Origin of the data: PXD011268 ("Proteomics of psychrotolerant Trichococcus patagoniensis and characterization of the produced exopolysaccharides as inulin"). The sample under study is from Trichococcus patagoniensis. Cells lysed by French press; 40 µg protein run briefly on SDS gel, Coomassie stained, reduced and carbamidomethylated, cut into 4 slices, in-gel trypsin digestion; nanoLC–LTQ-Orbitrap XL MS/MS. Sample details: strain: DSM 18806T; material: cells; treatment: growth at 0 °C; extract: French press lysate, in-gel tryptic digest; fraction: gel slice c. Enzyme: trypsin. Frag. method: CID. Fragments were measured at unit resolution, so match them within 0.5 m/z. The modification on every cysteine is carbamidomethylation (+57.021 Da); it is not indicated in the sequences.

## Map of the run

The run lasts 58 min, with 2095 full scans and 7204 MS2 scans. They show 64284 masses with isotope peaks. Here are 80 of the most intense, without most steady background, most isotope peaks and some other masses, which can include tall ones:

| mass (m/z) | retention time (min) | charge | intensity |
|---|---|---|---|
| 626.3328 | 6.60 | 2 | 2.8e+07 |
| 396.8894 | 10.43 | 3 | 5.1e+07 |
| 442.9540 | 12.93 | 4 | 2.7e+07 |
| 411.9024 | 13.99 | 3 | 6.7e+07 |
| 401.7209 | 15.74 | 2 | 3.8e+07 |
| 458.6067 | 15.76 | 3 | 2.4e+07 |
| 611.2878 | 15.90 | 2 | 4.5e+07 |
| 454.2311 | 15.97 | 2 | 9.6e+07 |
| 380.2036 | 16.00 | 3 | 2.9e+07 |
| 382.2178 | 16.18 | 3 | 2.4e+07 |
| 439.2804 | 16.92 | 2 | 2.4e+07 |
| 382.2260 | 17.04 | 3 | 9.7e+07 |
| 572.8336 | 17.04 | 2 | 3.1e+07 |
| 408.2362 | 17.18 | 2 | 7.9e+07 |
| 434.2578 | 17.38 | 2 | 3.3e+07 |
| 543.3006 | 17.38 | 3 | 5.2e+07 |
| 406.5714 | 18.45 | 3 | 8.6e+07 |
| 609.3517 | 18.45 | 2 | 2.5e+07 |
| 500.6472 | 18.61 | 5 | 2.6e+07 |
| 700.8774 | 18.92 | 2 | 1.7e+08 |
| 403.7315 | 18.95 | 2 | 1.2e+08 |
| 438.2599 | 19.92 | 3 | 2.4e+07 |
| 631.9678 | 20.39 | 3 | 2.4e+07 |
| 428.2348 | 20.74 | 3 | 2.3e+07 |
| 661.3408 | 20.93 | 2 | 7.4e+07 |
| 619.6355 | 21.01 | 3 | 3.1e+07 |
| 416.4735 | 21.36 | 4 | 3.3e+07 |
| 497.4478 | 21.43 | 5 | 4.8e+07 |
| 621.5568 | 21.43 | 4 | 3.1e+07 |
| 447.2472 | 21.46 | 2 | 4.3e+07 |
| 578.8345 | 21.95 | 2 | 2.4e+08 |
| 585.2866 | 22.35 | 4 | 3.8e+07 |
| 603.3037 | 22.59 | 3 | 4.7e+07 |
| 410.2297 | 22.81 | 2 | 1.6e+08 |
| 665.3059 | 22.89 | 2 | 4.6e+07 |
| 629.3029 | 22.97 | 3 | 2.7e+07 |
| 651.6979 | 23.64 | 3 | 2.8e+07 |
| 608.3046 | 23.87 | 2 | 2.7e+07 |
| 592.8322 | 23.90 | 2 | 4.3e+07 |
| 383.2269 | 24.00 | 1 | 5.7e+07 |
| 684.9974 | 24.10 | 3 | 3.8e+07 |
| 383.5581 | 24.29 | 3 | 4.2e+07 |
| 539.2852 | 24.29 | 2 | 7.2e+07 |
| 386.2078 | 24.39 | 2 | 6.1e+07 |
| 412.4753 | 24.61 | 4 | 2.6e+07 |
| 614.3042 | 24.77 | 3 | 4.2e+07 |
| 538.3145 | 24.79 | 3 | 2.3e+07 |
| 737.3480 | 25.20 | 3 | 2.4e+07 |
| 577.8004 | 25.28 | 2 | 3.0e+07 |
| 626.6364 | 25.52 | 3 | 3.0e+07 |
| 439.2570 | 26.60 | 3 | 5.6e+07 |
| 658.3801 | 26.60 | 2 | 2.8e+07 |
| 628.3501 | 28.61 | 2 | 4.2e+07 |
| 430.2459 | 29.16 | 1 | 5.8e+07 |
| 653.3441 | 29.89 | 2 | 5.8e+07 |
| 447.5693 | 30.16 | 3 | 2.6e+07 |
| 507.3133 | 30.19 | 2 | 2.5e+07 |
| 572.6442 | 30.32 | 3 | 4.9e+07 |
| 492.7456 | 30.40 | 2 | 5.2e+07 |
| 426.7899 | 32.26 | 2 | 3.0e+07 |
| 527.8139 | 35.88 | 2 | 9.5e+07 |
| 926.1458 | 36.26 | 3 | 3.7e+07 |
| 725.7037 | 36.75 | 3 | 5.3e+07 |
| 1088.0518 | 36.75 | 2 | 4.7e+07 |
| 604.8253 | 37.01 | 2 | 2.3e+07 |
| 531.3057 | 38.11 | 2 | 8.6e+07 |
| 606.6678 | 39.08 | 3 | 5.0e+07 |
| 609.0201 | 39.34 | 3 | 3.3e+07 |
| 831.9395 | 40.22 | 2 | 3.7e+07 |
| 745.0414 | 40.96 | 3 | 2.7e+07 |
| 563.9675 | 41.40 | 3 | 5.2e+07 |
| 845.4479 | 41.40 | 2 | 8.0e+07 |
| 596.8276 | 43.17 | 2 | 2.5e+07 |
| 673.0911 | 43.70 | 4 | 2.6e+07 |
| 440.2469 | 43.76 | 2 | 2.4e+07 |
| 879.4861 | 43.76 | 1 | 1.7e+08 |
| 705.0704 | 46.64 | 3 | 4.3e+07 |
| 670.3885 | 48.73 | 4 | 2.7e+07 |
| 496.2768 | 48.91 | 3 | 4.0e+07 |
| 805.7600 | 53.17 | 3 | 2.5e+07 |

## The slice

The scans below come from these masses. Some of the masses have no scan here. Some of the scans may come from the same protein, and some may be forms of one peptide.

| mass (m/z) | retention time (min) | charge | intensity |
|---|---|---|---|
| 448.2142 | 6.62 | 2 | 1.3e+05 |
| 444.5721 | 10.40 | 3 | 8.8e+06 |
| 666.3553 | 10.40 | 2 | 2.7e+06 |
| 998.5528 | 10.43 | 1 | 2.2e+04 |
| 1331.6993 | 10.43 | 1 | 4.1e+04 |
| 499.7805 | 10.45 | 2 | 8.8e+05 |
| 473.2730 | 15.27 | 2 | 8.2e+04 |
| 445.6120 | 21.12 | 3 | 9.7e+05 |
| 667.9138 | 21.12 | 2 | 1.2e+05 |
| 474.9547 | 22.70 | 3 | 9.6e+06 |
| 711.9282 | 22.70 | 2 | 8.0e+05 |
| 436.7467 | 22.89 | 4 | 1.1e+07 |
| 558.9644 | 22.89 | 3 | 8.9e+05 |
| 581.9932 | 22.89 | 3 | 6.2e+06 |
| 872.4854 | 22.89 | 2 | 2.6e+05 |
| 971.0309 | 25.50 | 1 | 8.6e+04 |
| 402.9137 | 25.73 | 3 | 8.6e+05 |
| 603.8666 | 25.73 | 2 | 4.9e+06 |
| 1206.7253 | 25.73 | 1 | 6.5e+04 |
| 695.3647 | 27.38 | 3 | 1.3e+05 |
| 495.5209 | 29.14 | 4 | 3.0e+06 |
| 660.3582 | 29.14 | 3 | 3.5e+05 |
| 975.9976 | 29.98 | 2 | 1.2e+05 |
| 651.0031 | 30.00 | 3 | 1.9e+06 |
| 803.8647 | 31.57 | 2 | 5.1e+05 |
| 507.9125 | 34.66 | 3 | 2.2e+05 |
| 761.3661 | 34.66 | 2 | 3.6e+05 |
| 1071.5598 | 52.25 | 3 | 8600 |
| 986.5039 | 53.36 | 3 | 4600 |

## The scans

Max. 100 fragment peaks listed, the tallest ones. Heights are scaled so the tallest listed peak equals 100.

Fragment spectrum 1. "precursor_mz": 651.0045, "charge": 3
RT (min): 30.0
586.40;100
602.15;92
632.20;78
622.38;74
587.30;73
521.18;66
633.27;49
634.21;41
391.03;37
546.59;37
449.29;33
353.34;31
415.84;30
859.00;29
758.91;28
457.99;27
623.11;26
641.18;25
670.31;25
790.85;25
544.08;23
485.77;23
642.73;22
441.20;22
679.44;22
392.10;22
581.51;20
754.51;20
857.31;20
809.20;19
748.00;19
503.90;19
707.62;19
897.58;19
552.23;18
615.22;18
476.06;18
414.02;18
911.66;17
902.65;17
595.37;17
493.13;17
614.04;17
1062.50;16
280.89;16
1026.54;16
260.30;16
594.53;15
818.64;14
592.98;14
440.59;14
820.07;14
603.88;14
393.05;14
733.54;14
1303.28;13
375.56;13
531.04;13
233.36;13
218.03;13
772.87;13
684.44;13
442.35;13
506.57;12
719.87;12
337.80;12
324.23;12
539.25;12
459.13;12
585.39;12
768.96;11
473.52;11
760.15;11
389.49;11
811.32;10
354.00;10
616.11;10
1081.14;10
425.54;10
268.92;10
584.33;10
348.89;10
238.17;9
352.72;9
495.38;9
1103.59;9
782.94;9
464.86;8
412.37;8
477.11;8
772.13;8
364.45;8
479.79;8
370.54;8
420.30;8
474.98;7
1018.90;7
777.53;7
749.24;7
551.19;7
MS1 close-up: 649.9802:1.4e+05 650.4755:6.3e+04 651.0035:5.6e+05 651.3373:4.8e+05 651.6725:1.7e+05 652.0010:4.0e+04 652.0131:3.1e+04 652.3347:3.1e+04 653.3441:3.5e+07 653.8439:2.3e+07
Best hit: SFREEVPEEAYTVPIGK 95%
Protein: Pyruvate dehydrogenase E1 component beta subunit (C8U37_101218, A0A2T5IRC7)
What each peak is: 602.15 [y11++], 632.20 [b5-NH3+], 622.38 [y16+++], 391.03 [b3+], 859.00 [y15++], 552.23 [b9++], 719.87 [b12++], 495.38 [y5-H2O+], 1103.59 [b9+], 772.13 [y14-H2O++], 777.53 [y7+]

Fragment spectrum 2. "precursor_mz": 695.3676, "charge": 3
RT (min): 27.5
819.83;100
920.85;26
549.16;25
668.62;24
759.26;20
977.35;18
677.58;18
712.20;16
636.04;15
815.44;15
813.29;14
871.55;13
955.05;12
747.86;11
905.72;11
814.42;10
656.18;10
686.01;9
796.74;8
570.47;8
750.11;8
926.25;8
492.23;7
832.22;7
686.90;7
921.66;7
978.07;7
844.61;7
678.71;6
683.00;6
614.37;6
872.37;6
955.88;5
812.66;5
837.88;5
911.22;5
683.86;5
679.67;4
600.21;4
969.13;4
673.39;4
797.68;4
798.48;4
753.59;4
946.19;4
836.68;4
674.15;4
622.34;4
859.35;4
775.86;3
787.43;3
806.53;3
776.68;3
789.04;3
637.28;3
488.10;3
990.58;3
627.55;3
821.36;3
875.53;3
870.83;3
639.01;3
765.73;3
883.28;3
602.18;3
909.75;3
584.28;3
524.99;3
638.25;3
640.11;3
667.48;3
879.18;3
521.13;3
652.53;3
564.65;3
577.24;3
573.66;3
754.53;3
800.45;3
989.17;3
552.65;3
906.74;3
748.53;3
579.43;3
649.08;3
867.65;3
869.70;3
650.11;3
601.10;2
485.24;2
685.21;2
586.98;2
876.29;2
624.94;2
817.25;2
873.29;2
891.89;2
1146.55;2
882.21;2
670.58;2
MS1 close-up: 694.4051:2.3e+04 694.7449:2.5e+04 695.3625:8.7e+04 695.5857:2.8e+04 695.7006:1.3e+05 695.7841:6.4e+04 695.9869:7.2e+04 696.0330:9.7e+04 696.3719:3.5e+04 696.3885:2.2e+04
Best hit: AAITKEGSDVSVITYGAM(ox)VR 99%
Protein: Pyruvate dehydrogenase E1 component beta subunit (C8U37_101218, A0A2T5IRC7)
What each peak is: 549.16 [y5+], 759.26 [b15-H2O++], 712.20 [y6+], 813.29 [y7+], 905.72 [b18++ or y17-H2O++], 796.74 [b16++], 492.23 [y4+], 485.24 [b5+]

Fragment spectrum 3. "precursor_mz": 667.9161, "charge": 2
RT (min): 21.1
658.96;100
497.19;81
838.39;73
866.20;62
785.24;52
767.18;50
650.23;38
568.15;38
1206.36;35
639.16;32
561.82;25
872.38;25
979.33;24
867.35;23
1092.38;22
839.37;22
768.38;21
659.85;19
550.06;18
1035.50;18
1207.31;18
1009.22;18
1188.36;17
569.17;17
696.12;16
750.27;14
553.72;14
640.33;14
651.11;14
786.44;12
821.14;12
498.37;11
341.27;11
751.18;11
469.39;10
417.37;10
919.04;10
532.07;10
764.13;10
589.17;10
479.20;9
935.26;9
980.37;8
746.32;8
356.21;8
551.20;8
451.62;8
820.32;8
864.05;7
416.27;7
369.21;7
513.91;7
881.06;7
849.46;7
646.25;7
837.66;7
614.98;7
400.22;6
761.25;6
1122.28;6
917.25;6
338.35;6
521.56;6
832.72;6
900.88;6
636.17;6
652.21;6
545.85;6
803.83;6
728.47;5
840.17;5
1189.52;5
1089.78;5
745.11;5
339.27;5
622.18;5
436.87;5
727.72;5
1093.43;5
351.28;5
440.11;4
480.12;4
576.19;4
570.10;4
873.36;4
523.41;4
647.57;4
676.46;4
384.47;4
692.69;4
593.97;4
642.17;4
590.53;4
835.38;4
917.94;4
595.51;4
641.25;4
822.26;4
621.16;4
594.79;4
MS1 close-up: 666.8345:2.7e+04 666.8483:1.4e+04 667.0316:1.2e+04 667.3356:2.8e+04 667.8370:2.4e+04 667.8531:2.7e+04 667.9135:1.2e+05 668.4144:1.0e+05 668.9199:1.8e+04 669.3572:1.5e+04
Best hit: KNLIVQAAPPGVK 99%
Protein: PTS system mannose-specific EIIAB component (C8U37_10881, A0A2T5IL11)
What each peak is: 658.96 [prec-H2O++], 497.19 [y5+], 838.39 [b8+], 866.20 [y9+], 767.18 [y8+], 568.15 [y6+ or b5+], 1206.36 [y12+], 639.16 [y7+], 979.33 [y10+], 867.35 [y9+ isotope], 1092.38 [y11+], 839.37 [b8+ isotope], 768.38 [y8+ isotope], 550.06 [b5-H2O+], 1207.31 [y12+ isotope], 1188.36 [b12+], 696.12 [b6+], 750.27 [b7-NH3+ or y8-NH3+], 640.33 [y7+ isotope], 821.14 [b8-NH3+], 498.37 [y5+ isotope], 479.20 [y5-H2O+], 935.26 [b9+], 980.37 [y10+ isotope], 356.21 [b3+], 820.32 [b8-H2O+], 917.25 [b9-H2O+], 622.18 [y7-NH3+], 1093.43 [y11+ isotope], 822.26 [b8-NH3+ isotope]

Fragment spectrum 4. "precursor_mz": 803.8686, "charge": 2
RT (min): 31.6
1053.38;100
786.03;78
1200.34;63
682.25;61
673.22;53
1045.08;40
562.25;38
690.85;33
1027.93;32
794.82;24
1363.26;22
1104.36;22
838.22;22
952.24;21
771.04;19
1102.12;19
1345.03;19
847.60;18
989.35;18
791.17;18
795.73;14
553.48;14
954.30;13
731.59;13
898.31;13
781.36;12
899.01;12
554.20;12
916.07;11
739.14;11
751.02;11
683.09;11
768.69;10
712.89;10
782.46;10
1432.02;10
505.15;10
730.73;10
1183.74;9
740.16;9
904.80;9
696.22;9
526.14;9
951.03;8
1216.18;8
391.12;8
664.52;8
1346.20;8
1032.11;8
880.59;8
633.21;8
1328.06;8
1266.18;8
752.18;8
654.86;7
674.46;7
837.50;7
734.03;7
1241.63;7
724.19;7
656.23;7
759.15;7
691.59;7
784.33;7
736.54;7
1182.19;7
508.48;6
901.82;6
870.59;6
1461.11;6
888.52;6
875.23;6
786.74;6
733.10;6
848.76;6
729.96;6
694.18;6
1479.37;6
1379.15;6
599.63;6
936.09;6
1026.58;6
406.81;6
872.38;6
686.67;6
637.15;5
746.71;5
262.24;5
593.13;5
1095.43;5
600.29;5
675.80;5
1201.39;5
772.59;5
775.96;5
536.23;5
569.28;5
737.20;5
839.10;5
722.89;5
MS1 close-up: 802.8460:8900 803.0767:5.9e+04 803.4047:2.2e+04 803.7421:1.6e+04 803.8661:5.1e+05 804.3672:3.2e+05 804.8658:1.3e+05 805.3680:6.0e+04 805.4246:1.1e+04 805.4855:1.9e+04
Best hit: SGVYFTNFEGNESR 99%
Protein: DGQHR domain-containing protein (C8U37_10871, A0A2T5IL02)
What each peak is: 1053.38 [y9+], 1200.34 [y10+], 682.25 [y11++], 673.22 [y11-H2O++ or y6-H2O+], 1045.08 [b9+], 562.25 [y5+], 690.85 [y6+], 794.82 [prec-H2O++], 1363.26 [y11+], 838.22 [y7+], 952.24 [y8+], 1102.12 [b10+], 731.59 [y12++], 898.31 [b8-H2O+], 554.20 [b5+], 916.07 [b8+], 505.15 [y4+], 526.14 [a5+], 1216.18 [b11+], 391.12 [y3+], 637.15 [b6-H2O+], 1201.39 [y10+ isotope], 536.23 [b5-H2O+], 839.10 [y7+ isotope]

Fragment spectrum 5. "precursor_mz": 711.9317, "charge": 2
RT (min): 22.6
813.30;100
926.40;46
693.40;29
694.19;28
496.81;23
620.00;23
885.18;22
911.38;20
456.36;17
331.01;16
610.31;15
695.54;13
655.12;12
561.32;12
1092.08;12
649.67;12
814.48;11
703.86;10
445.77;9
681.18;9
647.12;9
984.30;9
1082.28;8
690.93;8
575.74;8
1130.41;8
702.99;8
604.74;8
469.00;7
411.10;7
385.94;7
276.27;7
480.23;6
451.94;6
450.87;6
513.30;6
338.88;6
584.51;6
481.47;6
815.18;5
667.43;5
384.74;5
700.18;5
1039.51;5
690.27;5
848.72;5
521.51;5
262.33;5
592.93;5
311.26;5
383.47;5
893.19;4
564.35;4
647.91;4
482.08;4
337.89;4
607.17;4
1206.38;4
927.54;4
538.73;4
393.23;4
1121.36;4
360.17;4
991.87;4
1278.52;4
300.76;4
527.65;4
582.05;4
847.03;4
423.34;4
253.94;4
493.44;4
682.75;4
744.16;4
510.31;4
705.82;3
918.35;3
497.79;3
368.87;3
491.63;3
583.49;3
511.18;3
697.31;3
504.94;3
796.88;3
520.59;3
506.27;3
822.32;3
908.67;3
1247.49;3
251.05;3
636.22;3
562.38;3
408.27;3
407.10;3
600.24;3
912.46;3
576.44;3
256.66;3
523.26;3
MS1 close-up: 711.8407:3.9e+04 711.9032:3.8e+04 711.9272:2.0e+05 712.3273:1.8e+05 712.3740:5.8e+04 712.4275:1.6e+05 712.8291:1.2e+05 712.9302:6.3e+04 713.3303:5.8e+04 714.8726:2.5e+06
Best hit: IAAQILPAAKDGVR 99%
Protein: PTS system mannose-specific EIIAB component (C8U37_10881, A0A2T5IL11)
What each peak is: 813.30 [y8+], 926.40 [y9+], 620.00 [y12++], 331.01 [y3+], 610.31 [b6+], 655.12 [y13++], 814.48 [y8+ isotope], 480.23 [b5-NH3+], 1039.51 [y10+], 690.27 [b7-NH3+], 927.54 [y9+ isotope]

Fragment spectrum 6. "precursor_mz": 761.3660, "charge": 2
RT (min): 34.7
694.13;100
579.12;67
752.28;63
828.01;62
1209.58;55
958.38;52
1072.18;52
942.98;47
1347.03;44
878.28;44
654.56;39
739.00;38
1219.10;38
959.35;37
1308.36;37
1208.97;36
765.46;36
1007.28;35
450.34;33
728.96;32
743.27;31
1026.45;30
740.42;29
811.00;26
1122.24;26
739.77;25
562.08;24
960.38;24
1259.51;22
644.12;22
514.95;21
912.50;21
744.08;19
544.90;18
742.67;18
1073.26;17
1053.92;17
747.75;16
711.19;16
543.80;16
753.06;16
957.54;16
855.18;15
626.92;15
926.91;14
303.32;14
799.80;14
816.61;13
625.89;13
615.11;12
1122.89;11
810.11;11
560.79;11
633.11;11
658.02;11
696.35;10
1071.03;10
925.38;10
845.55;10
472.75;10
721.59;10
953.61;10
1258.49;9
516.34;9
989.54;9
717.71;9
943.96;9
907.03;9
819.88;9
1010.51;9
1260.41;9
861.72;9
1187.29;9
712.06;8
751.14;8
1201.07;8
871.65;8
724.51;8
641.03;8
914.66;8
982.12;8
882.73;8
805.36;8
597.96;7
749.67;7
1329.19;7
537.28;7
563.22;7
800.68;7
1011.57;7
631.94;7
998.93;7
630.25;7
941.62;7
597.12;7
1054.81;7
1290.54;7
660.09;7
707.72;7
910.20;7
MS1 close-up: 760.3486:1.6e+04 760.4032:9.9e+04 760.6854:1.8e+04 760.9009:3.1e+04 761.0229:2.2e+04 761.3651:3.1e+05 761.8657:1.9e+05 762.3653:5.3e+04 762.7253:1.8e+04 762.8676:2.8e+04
Best hit: VNVSDELADEFQR 99%
Protein: DGQHR domain-containing protein (C8U37_10871, A0A2T5IL02)
What each peak is: 694.13 [y5+], 579.12 [y4+], 752.28 [prec-H2O++], 828.01 [b8+], 1209.58 [y10+], 1072.18 [b10+], 878.28 [y7+], 654.56 [y11++], 1308.36 [y11+], 765.46 [y6+], 1007.28 [y8+], 450.34 [y3+], 1122.24 [y9+], 562.08 [y4-NH3+ or y9++], 644.12 [b6+], 514.95 [b5+], 1073.26 [b10+ isotope], 925.38 [b9-H2O+], 1290.54 [y11-H2O+]

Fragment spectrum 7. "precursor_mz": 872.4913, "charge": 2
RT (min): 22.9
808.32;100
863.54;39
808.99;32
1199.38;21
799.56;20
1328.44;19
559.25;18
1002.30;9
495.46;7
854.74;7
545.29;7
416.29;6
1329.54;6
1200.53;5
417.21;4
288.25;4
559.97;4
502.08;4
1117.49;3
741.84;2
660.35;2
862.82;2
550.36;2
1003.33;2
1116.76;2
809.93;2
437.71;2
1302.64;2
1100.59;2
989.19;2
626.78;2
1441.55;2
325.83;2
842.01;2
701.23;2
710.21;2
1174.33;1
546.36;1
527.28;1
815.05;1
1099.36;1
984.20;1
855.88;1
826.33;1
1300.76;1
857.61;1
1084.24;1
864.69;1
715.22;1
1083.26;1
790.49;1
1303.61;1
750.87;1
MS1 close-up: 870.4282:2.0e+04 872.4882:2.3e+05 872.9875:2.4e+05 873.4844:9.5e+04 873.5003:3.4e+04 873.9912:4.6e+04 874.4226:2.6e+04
Best hit: IIVVSDDVSRDELRK 99%
Protein: PTS system mannose-specific EIIAB component (C8U37_10881, A0A2T5IL11)
What each peak is: 863.54 [prec-H2O++], 1199.38 [b11+], 799.56 [b14++], 1328.44 [b12+], 559.25 [y9++], 1002.30 [y8+], 545.29 [y4+], 416.29 [y3+], 1329.54 [b12+ isotope], 1200.53 [b11+ isotope], 502.08 [y8++], 1117.49 [y9+], 660.35 [y5+], 550.36 [y9-H2O++], 1003.33 [y8+ isotope], 546.36 [y4+ isotope]

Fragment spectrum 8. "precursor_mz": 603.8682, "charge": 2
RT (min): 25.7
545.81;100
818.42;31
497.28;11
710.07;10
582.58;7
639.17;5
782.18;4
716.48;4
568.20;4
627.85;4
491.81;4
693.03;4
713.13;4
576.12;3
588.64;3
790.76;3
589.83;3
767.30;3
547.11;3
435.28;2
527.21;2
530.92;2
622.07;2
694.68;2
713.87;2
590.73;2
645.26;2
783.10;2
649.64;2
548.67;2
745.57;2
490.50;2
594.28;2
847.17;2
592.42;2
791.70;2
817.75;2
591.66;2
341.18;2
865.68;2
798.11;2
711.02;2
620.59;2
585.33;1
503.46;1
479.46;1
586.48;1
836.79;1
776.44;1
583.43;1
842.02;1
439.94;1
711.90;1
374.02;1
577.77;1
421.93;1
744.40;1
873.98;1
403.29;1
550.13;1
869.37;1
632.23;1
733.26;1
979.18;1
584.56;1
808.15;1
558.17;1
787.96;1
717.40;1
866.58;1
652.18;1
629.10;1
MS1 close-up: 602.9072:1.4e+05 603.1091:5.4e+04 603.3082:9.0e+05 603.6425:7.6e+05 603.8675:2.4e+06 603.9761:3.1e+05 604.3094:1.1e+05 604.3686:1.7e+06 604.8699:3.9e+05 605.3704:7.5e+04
Compared with scan 3, the neutral mass is about 128.10 Da lighter. Shared peaks include that scan's y5+ and y8+. Moved by the same mass: that scan's b8+ to 710.07 (b7+ here).
Best hit: NLIVQAAPPGVK 90%
Protein: PTS system mannose-specific EIIAB component (C8U37_10881, A0A2T5IL11)
What each peak is: 497.28 [y5+], 710.07 [b7+], 767.30 [y8+], 711.02 [b7+ isotope]

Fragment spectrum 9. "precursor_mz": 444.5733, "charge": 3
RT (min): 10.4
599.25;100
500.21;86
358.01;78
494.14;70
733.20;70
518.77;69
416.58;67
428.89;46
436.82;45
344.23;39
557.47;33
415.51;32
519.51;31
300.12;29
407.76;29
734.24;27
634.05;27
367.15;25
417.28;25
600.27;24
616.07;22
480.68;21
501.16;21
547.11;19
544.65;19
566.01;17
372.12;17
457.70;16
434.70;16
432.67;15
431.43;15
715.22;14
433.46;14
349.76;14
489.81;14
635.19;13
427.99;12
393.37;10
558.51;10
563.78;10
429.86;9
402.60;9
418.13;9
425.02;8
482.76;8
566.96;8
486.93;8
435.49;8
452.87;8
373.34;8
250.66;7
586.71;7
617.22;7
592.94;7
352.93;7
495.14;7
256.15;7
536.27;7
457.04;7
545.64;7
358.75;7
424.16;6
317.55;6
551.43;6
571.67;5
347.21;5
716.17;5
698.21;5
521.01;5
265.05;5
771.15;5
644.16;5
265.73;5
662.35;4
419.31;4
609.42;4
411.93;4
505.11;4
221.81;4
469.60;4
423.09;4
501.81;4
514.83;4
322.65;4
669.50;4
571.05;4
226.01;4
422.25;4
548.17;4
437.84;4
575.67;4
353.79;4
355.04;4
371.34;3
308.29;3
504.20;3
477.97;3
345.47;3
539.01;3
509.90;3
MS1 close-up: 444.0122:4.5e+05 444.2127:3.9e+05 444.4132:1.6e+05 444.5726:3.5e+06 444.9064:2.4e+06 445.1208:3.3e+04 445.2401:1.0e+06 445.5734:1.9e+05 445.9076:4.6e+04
Best hit: KM(ox)EAASVVQQPK 99%
Protein: PTS system mannose-specific EIIAB component (C8U37_10881, A0A2T5IL11)
What each peak is: 599.25 [y5+], 500.21 [y4+], 733.20 [b7+], 416.58 [b8++], 428.89 [y8++], 300.12 [y5++], 407.76 [b8-H2O++], 734.24 [b7+ isotope], 367.15 [b7++], 600.27 [y5+ isotope], 480.68 [b9++], 501.16 [y4+ isotope], 547.11 [b5+], 544.65 [b10++], 372.12 [y3+], 715.22 [b7-H2O+], 349.76 [y6++], 393.37 [y7++], 698.21 [y6+], 548.17 [b5+ isotope]

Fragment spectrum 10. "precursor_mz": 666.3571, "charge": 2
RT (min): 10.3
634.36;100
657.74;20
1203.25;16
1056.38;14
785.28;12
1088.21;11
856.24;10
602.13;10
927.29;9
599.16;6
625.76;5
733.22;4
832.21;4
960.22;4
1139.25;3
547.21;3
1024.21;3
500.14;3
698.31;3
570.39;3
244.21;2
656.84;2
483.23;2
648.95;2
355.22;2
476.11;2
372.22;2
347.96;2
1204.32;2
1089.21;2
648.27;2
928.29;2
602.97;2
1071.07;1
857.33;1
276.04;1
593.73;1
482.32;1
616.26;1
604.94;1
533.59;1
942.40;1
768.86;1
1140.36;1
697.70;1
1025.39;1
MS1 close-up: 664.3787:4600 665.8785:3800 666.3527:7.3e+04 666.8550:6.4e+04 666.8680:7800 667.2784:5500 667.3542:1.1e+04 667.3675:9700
Same neutral mass as scan 9, at another charge and at about the same time. Shared peaks include that scan's b5+, b7+, y4+, y5+ and y6+.
Best hit: KM(ox)EAASVVQQPK 99%
Protein: PTS system mannose-specific EIIAB component (C8U37_10881, A0A2T5IL11)
What each peak is: 634.36 [b6+], 1203.25 [y11+], 1056.38 [y10+], 785.28 [y7+], 1088.21 [b10+], 856.24 [y8+], 602.13 [y11++], 927.29 [y9+], 599.16 [y5+], 733.22 [b7+], 832.21 [b8+], 960.22 [b9+], 547.21 [b5+], 500.14 [y4+], 698.31 [y6+], 244.21 [y2+], 483.23 [y4-NH3+], 355.22 [y3-NH3+], 476.11 [b4+], 1204.32 [y11+ isotope], 1089.21 [b10+ isotope], 928.29 [y9+ isotope], 857.33 [y8+ isotope]

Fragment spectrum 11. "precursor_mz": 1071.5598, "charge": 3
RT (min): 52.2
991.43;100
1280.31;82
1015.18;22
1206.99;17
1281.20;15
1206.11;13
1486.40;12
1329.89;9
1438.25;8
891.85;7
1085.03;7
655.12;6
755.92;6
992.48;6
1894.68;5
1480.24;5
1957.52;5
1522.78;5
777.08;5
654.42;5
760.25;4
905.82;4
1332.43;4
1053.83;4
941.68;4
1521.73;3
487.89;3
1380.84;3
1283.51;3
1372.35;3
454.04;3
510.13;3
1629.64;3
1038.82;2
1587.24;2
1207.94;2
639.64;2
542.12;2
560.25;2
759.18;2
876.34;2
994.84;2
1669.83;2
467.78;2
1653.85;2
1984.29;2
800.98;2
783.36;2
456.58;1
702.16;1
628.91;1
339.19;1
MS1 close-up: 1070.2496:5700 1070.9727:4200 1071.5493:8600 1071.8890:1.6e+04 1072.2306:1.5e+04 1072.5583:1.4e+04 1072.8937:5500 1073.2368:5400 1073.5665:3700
Best hit: VAAPDTVFPFGQAENIWLPNATDIENKVR 90%
Protein: Pyruvate dehydrogenase E1 component beta subunit (C8U37_101218, A0A2T5IRC7)
What each peak is: 991.43 [y26+++], 1280.31 [y22++], 1015.18 [y27+++], 1206.99 [y21++], 1486.40 [y26++], 1329.89 [y23++], 891.85 [y15++], 654.42 [b7+], 1521.73 [y27++], 487.89 [y8++], 1283.51 [b13-H2O+], 454.04 [b5+], 1038.82 [y28+++], 339.19 [b4+]

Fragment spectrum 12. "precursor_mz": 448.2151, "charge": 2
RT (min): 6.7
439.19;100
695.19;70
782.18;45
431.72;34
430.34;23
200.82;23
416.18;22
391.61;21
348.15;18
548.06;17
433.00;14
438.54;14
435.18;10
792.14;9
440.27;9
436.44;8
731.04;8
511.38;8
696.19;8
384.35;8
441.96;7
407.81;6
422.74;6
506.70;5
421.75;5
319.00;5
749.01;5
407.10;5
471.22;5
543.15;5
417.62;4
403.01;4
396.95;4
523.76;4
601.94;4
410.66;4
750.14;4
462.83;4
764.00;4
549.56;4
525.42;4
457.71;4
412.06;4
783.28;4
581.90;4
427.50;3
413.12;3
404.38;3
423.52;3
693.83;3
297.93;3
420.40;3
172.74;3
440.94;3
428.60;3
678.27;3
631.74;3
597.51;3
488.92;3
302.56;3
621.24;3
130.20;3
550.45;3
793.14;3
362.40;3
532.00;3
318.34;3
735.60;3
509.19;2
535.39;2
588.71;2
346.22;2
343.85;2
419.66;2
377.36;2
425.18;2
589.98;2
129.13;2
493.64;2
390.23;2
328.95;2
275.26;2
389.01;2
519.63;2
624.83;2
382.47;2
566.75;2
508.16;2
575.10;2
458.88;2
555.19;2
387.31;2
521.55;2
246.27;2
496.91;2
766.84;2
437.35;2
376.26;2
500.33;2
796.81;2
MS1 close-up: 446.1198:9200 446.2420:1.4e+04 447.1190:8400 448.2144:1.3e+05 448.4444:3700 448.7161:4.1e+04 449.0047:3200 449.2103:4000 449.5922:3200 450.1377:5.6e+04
Best hit: LSM(ox)DSAQK 99%
Protein: PTS system mannose-specific EIIAB component (C8U37_10881, A0A2T5IL11)
What each peak is: 439.19 [prec-H2O++], 695.19 [y6+], 782.18 [y7+], 200.82 [b2+], 416.18 [y4-NH3+], 391.61 [y7++], 348.15 [b3+ or y6++], 548.06 [y5+], 433.00 [y4+], 731.04 [b7-H2O+], 696.19 [y6+ isotope], 783.28 [y7+ isotope], 621.24 [b6+]

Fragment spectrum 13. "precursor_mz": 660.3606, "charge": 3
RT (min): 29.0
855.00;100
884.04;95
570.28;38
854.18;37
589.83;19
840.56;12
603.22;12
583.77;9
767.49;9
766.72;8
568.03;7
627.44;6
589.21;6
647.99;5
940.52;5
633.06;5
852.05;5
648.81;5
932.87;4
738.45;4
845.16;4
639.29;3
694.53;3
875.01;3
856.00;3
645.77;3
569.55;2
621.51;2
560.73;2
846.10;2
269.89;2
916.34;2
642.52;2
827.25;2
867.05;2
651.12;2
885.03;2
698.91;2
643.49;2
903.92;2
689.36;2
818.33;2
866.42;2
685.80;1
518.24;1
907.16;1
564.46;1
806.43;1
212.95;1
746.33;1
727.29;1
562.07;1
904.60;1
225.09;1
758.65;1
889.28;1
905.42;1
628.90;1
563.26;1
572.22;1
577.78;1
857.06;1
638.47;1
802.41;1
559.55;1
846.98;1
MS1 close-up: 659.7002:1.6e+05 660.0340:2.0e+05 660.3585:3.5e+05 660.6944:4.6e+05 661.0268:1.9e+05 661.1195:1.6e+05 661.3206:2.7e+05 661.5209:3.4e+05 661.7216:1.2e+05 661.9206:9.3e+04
Best hit: VLSM(ox)GPEDVKAFEALKTK 99%
Protein: PTS system mannose-specific EIIAB component (C8U37_10881, A0A2T5IL11)
What each peak is: 884.04 [y16++], 589.83 [y16+++], 840.56 [y15++], 583.77 [y16-H2O+++], 766.72 [y14++], 568.03 [y10++], 940.52 [y17++], 738.45 [y13++], 875.01 [y16-H2O++], 645.77 [b12++]

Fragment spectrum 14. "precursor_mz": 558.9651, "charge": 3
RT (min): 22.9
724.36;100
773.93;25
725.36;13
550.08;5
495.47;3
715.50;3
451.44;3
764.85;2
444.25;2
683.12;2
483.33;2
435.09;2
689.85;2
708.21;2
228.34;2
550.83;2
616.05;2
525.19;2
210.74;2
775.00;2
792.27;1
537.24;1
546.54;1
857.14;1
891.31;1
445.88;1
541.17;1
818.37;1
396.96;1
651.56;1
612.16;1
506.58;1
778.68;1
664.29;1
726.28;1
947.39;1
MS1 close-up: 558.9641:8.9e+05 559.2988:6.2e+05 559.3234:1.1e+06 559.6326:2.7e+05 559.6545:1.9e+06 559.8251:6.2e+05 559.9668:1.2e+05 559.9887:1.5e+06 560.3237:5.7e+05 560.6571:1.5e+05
Best hit: KVPNDSSEKMDALLK 99%
Protein: PTS system mannose-specific EIIAB component (C8U37_10881, A0A2T5IL11)
What each peak is: 724.36 [y13++], 773.93 [y14++], 715.50 [y13-H2O++], 444.25 [y4+], 483.33 [y13+++]

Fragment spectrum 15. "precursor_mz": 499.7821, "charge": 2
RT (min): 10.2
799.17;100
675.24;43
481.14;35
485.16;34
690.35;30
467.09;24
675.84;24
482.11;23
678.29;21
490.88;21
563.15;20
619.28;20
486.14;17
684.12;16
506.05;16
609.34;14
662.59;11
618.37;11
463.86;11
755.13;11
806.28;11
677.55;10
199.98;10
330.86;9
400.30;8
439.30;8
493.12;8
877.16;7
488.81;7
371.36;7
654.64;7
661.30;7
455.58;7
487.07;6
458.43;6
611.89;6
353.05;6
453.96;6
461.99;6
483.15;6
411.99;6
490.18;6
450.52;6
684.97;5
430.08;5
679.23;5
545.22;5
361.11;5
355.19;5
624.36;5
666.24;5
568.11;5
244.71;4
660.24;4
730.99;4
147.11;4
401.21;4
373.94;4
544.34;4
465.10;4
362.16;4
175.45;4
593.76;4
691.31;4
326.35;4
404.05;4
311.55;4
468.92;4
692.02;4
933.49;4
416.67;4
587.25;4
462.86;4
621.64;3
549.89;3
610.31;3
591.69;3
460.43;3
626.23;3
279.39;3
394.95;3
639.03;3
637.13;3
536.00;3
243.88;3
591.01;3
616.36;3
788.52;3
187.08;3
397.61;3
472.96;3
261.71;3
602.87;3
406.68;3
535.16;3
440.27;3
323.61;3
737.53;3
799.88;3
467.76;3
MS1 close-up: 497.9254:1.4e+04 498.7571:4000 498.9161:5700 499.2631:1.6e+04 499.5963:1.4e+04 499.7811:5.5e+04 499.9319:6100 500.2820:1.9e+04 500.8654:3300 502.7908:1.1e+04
Best hit: AKPESLEPK 90%
Protein: PTS system mannose-specific EIIAB component (C8U37_10881, A0A2T5IL11)
What each peak is: 799.17 [y7+], 490.88 [prec-H2O++], 684.12 [y6-H2O+], 755.13 [b7+], 199.98 [b2+], 400.30 [y7++], 684.97 [y6-H2O+ isotope], 626.23 [b6+]

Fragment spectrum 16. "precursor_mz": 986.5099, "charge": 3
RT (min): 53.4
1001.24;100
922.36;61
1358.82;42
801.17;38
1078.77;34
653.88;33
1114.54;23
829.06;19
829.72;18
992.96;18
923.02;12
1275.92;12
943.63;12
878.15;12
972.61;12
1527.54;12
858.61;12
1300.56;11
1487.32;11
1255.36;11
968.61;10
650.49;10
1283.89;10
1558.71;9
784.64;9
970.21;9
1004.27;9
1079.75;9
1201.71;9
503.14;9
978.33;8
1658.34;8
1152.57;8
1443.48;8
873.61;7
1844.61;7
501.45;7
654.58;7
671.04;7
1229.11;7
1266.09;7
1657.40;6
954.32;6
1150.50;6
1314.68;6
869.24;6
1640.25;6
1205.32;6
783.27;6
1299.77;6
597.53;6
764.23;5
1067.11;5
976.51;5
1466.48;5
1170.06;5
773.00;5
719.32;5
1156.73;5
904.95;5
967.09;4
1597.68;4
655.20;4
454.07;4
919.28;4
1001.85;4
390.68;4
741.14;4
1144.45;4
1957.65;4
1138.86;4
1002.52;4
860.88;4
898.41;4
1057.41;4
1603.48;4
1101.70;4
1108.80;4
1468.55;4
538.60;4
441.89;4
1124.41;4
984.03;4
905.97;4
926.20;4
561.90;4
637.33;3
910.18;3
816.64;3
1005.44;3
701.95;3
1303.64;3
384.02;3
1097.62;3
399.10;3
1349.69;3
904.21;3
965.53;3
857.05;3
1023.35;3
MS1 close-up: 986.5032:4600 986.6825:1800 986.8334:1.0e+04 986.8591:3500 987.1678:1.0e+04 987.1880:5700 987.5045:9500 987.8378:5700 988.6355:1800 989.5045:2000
Compared with scan 11, this peptide measures about 255.15 Da lighter. Shared peaks include scan 11's b5+. Shifted by that mass, divided by the ion's charge: that scan's y22++ to 1152.57 (y20++ here), y26++ to 1358.82 (y24++ here).
Best hit: VAAPDTVFPFGQAENIWLPNATDIENK 90%
Protein: Pyruvate dehydrogenase E1 component beta subunit (C8U37_101218, A0A2T5IRC7)
What each peak is: 1001.24 [y9+], 922.36 [b17++], 1358.82 [y24++], 801.17 [b8+], 1078.77 [y19++], 653.88 [b7+], 1114.54 [y10+], 829.72 [b16++], 1275.92 [b24-H2O++ or b24-NH3++], 1527.54 [y13+], 1300.56 [y11+], 970.21 [b18-H2O++ or b18-NH3++], 1201.71 [y21++], 503.14 [y4+], 1152.57 [y20++], 783.27 [b8-H2O+], 719.32 [y6+], 454.07 [b5+], 898.41 [b9+], 904.21 [y8+]

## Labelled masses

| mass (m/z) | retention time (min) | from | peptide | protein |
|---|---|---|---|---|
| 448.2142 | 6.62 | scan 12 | LSM(ox)DSAQK | PTS system mannose-specific EIIAB component (A0A2T5IL11) |
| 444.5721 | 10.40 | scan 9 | KM(ox)EAASVVQQPK | PTS system mannose-specific EIIAB component (A0A2T5IL11) |
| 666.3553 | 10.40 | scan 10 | KM(ox)EAASVVQQPK | PTS system mannose-specific EIIAB component (A0A2T5IL11) |
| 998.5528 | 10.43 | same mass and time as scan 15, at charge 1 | AKPESLEPK | PTS system mannose-specific EIIAB component (A0A2T5IL11) |
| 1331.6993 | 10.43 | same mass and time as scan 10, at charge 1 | KM(ox)EAASVVQQPK | PTS system mannose-specific EIIAB component (A0A2T5IL11) |
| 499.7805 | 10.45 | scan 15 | AKPESLEPK | PTS system mannose-specific EIIAB component (A0A2T5IL11) |
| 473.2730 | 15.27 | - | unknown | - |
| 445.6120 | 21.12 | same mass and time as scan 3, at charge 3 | KNLIVQAAPPGVK | PTS system mannose-specific EIIAB component (A0A2T5IL11) |
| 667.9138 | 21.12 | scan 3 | KNLIVQAAPPGVK | PTS system mannose-specific EIIAB component (A0A2T5IL11) |
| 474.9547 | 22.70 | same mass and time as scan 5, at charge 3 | IAAQILPAAKDGVR | PTS system mannose-specific EIIAB component (A0A2T5IL11) |
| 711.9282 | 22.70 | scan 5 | IAAQILPAAKDGVR | PTS system mannose-specific EIIAB component (A0A2T5IL11) |
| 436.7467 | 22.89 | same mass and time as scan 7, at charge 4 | IIVVSDDVSRDELRK | PTS system mannose-specific EIIAB component (A0A2T5IL11) |
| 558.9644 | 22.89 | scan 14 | KVPNDSSEKMDALLK | PTS system mannose-specific EIIAB component (A0A2T5IL11) |
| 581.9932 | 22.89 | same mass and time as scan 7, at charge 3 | IIVVSDDVSRDELRK | PTS system mannose-specific EIIAB component (A0A2T5IL11) |
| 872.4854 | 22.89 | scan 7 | IIVVSDDVSRDELRK | PTS system mannose-specific EIIAB component (A0A2T5IL11) |
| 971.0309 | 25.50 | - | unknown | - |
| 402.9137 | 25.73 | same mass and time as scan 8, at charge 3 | NLIVQAAPPGVK | PTS system mannose-specific EIIAB component (A0A2T5IL11) |
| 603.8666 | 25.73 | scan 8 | NLIVQAAPPGVK | PTS system mannose-specific EIIAB component (A0A2T5IL11) |
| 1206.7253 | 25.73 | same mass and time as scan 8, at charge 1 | NLIVQAAPPGVK | PTS system mannose-specific EIIAB component (A0A2T5IL11) |
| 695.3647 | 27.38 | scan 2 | AAITKEGSDVSVITYGAM(ox)VR | Pyruvate dehydrogenase E1 component beta subunit (A0A2T5IRC7) |
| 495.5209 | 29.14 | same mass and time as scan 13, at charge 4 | VLSM(ox)GPEDVKAFEALKTK | PTS system mannose-specific EIIAB component (A0A2T5IL11) |
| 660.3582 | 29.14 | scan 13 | VLSM(ox)GPEDVKAFEALKTK | PTS system mannose-specific EIIAB component (A0A2T5IL11) |
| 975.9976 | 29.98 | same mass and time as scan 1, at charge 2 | SFREEVPEEAYTVPIGK | Pyruvate dehydrogenase E1 component beta subunit (A0A2T5IRC7) |
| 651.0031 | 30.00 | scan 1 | SFREEVPEEAYTVPIGK | Pyruvate dehydrogenase E1 component beta subunit (A0A2T5IRC7) |
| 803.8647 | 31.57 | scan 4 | SGVYFTNFEGNESR | DGQHR domain-containing protein (A0A2T5IL02) |
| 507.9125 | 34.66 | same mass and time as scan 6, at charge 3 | VNVSDELADEFQR | DGQHR domain-containing protein (A0A2T5IL02) |
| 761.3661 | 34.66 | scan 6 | VNVSDELADEFQR | DGQHR domain-containing protein (A0A2T5IL02) |
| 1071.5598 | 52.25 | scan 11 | VAAPDTVFPFGQAENIWLPNATDIENKVR | Pyruvate dehydrogenase E1 component beta subunit (A0A2T5IRC7) |
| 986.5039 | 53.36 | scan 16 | VAAPDTVFPFGQAENIWLPNATDIENK | Pyruvate dehydrogenase E1 component beta subunit (A0A2T5IRC7) |

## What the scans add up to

- Scans 1, 2, 11 and 16: 4 peptides of Pyruvate dehydrogenase E1 component beta subunit (C8U37_101218, A0A2T5IRC7). These scans cover residues 179-215 and 292-320 of its 325 residues.
- Scans 3, 5, 7, 8, 9, 10, 12, 13, 14 and 15: 9 peptides of PTS system mannose-specific EIIAB component (C8U37_10881, A0A2T5IL11). These scans cover residues 106-148, 191-217, 280-297 and 305-319 of its 328 residues.
- Scans 4 and 6: 2 peptides of DGQHR domain-containing protein (C8U37_10871, A0A2T5IL02). These scans cover residues 118-131 and 228-240 of its 397 residues.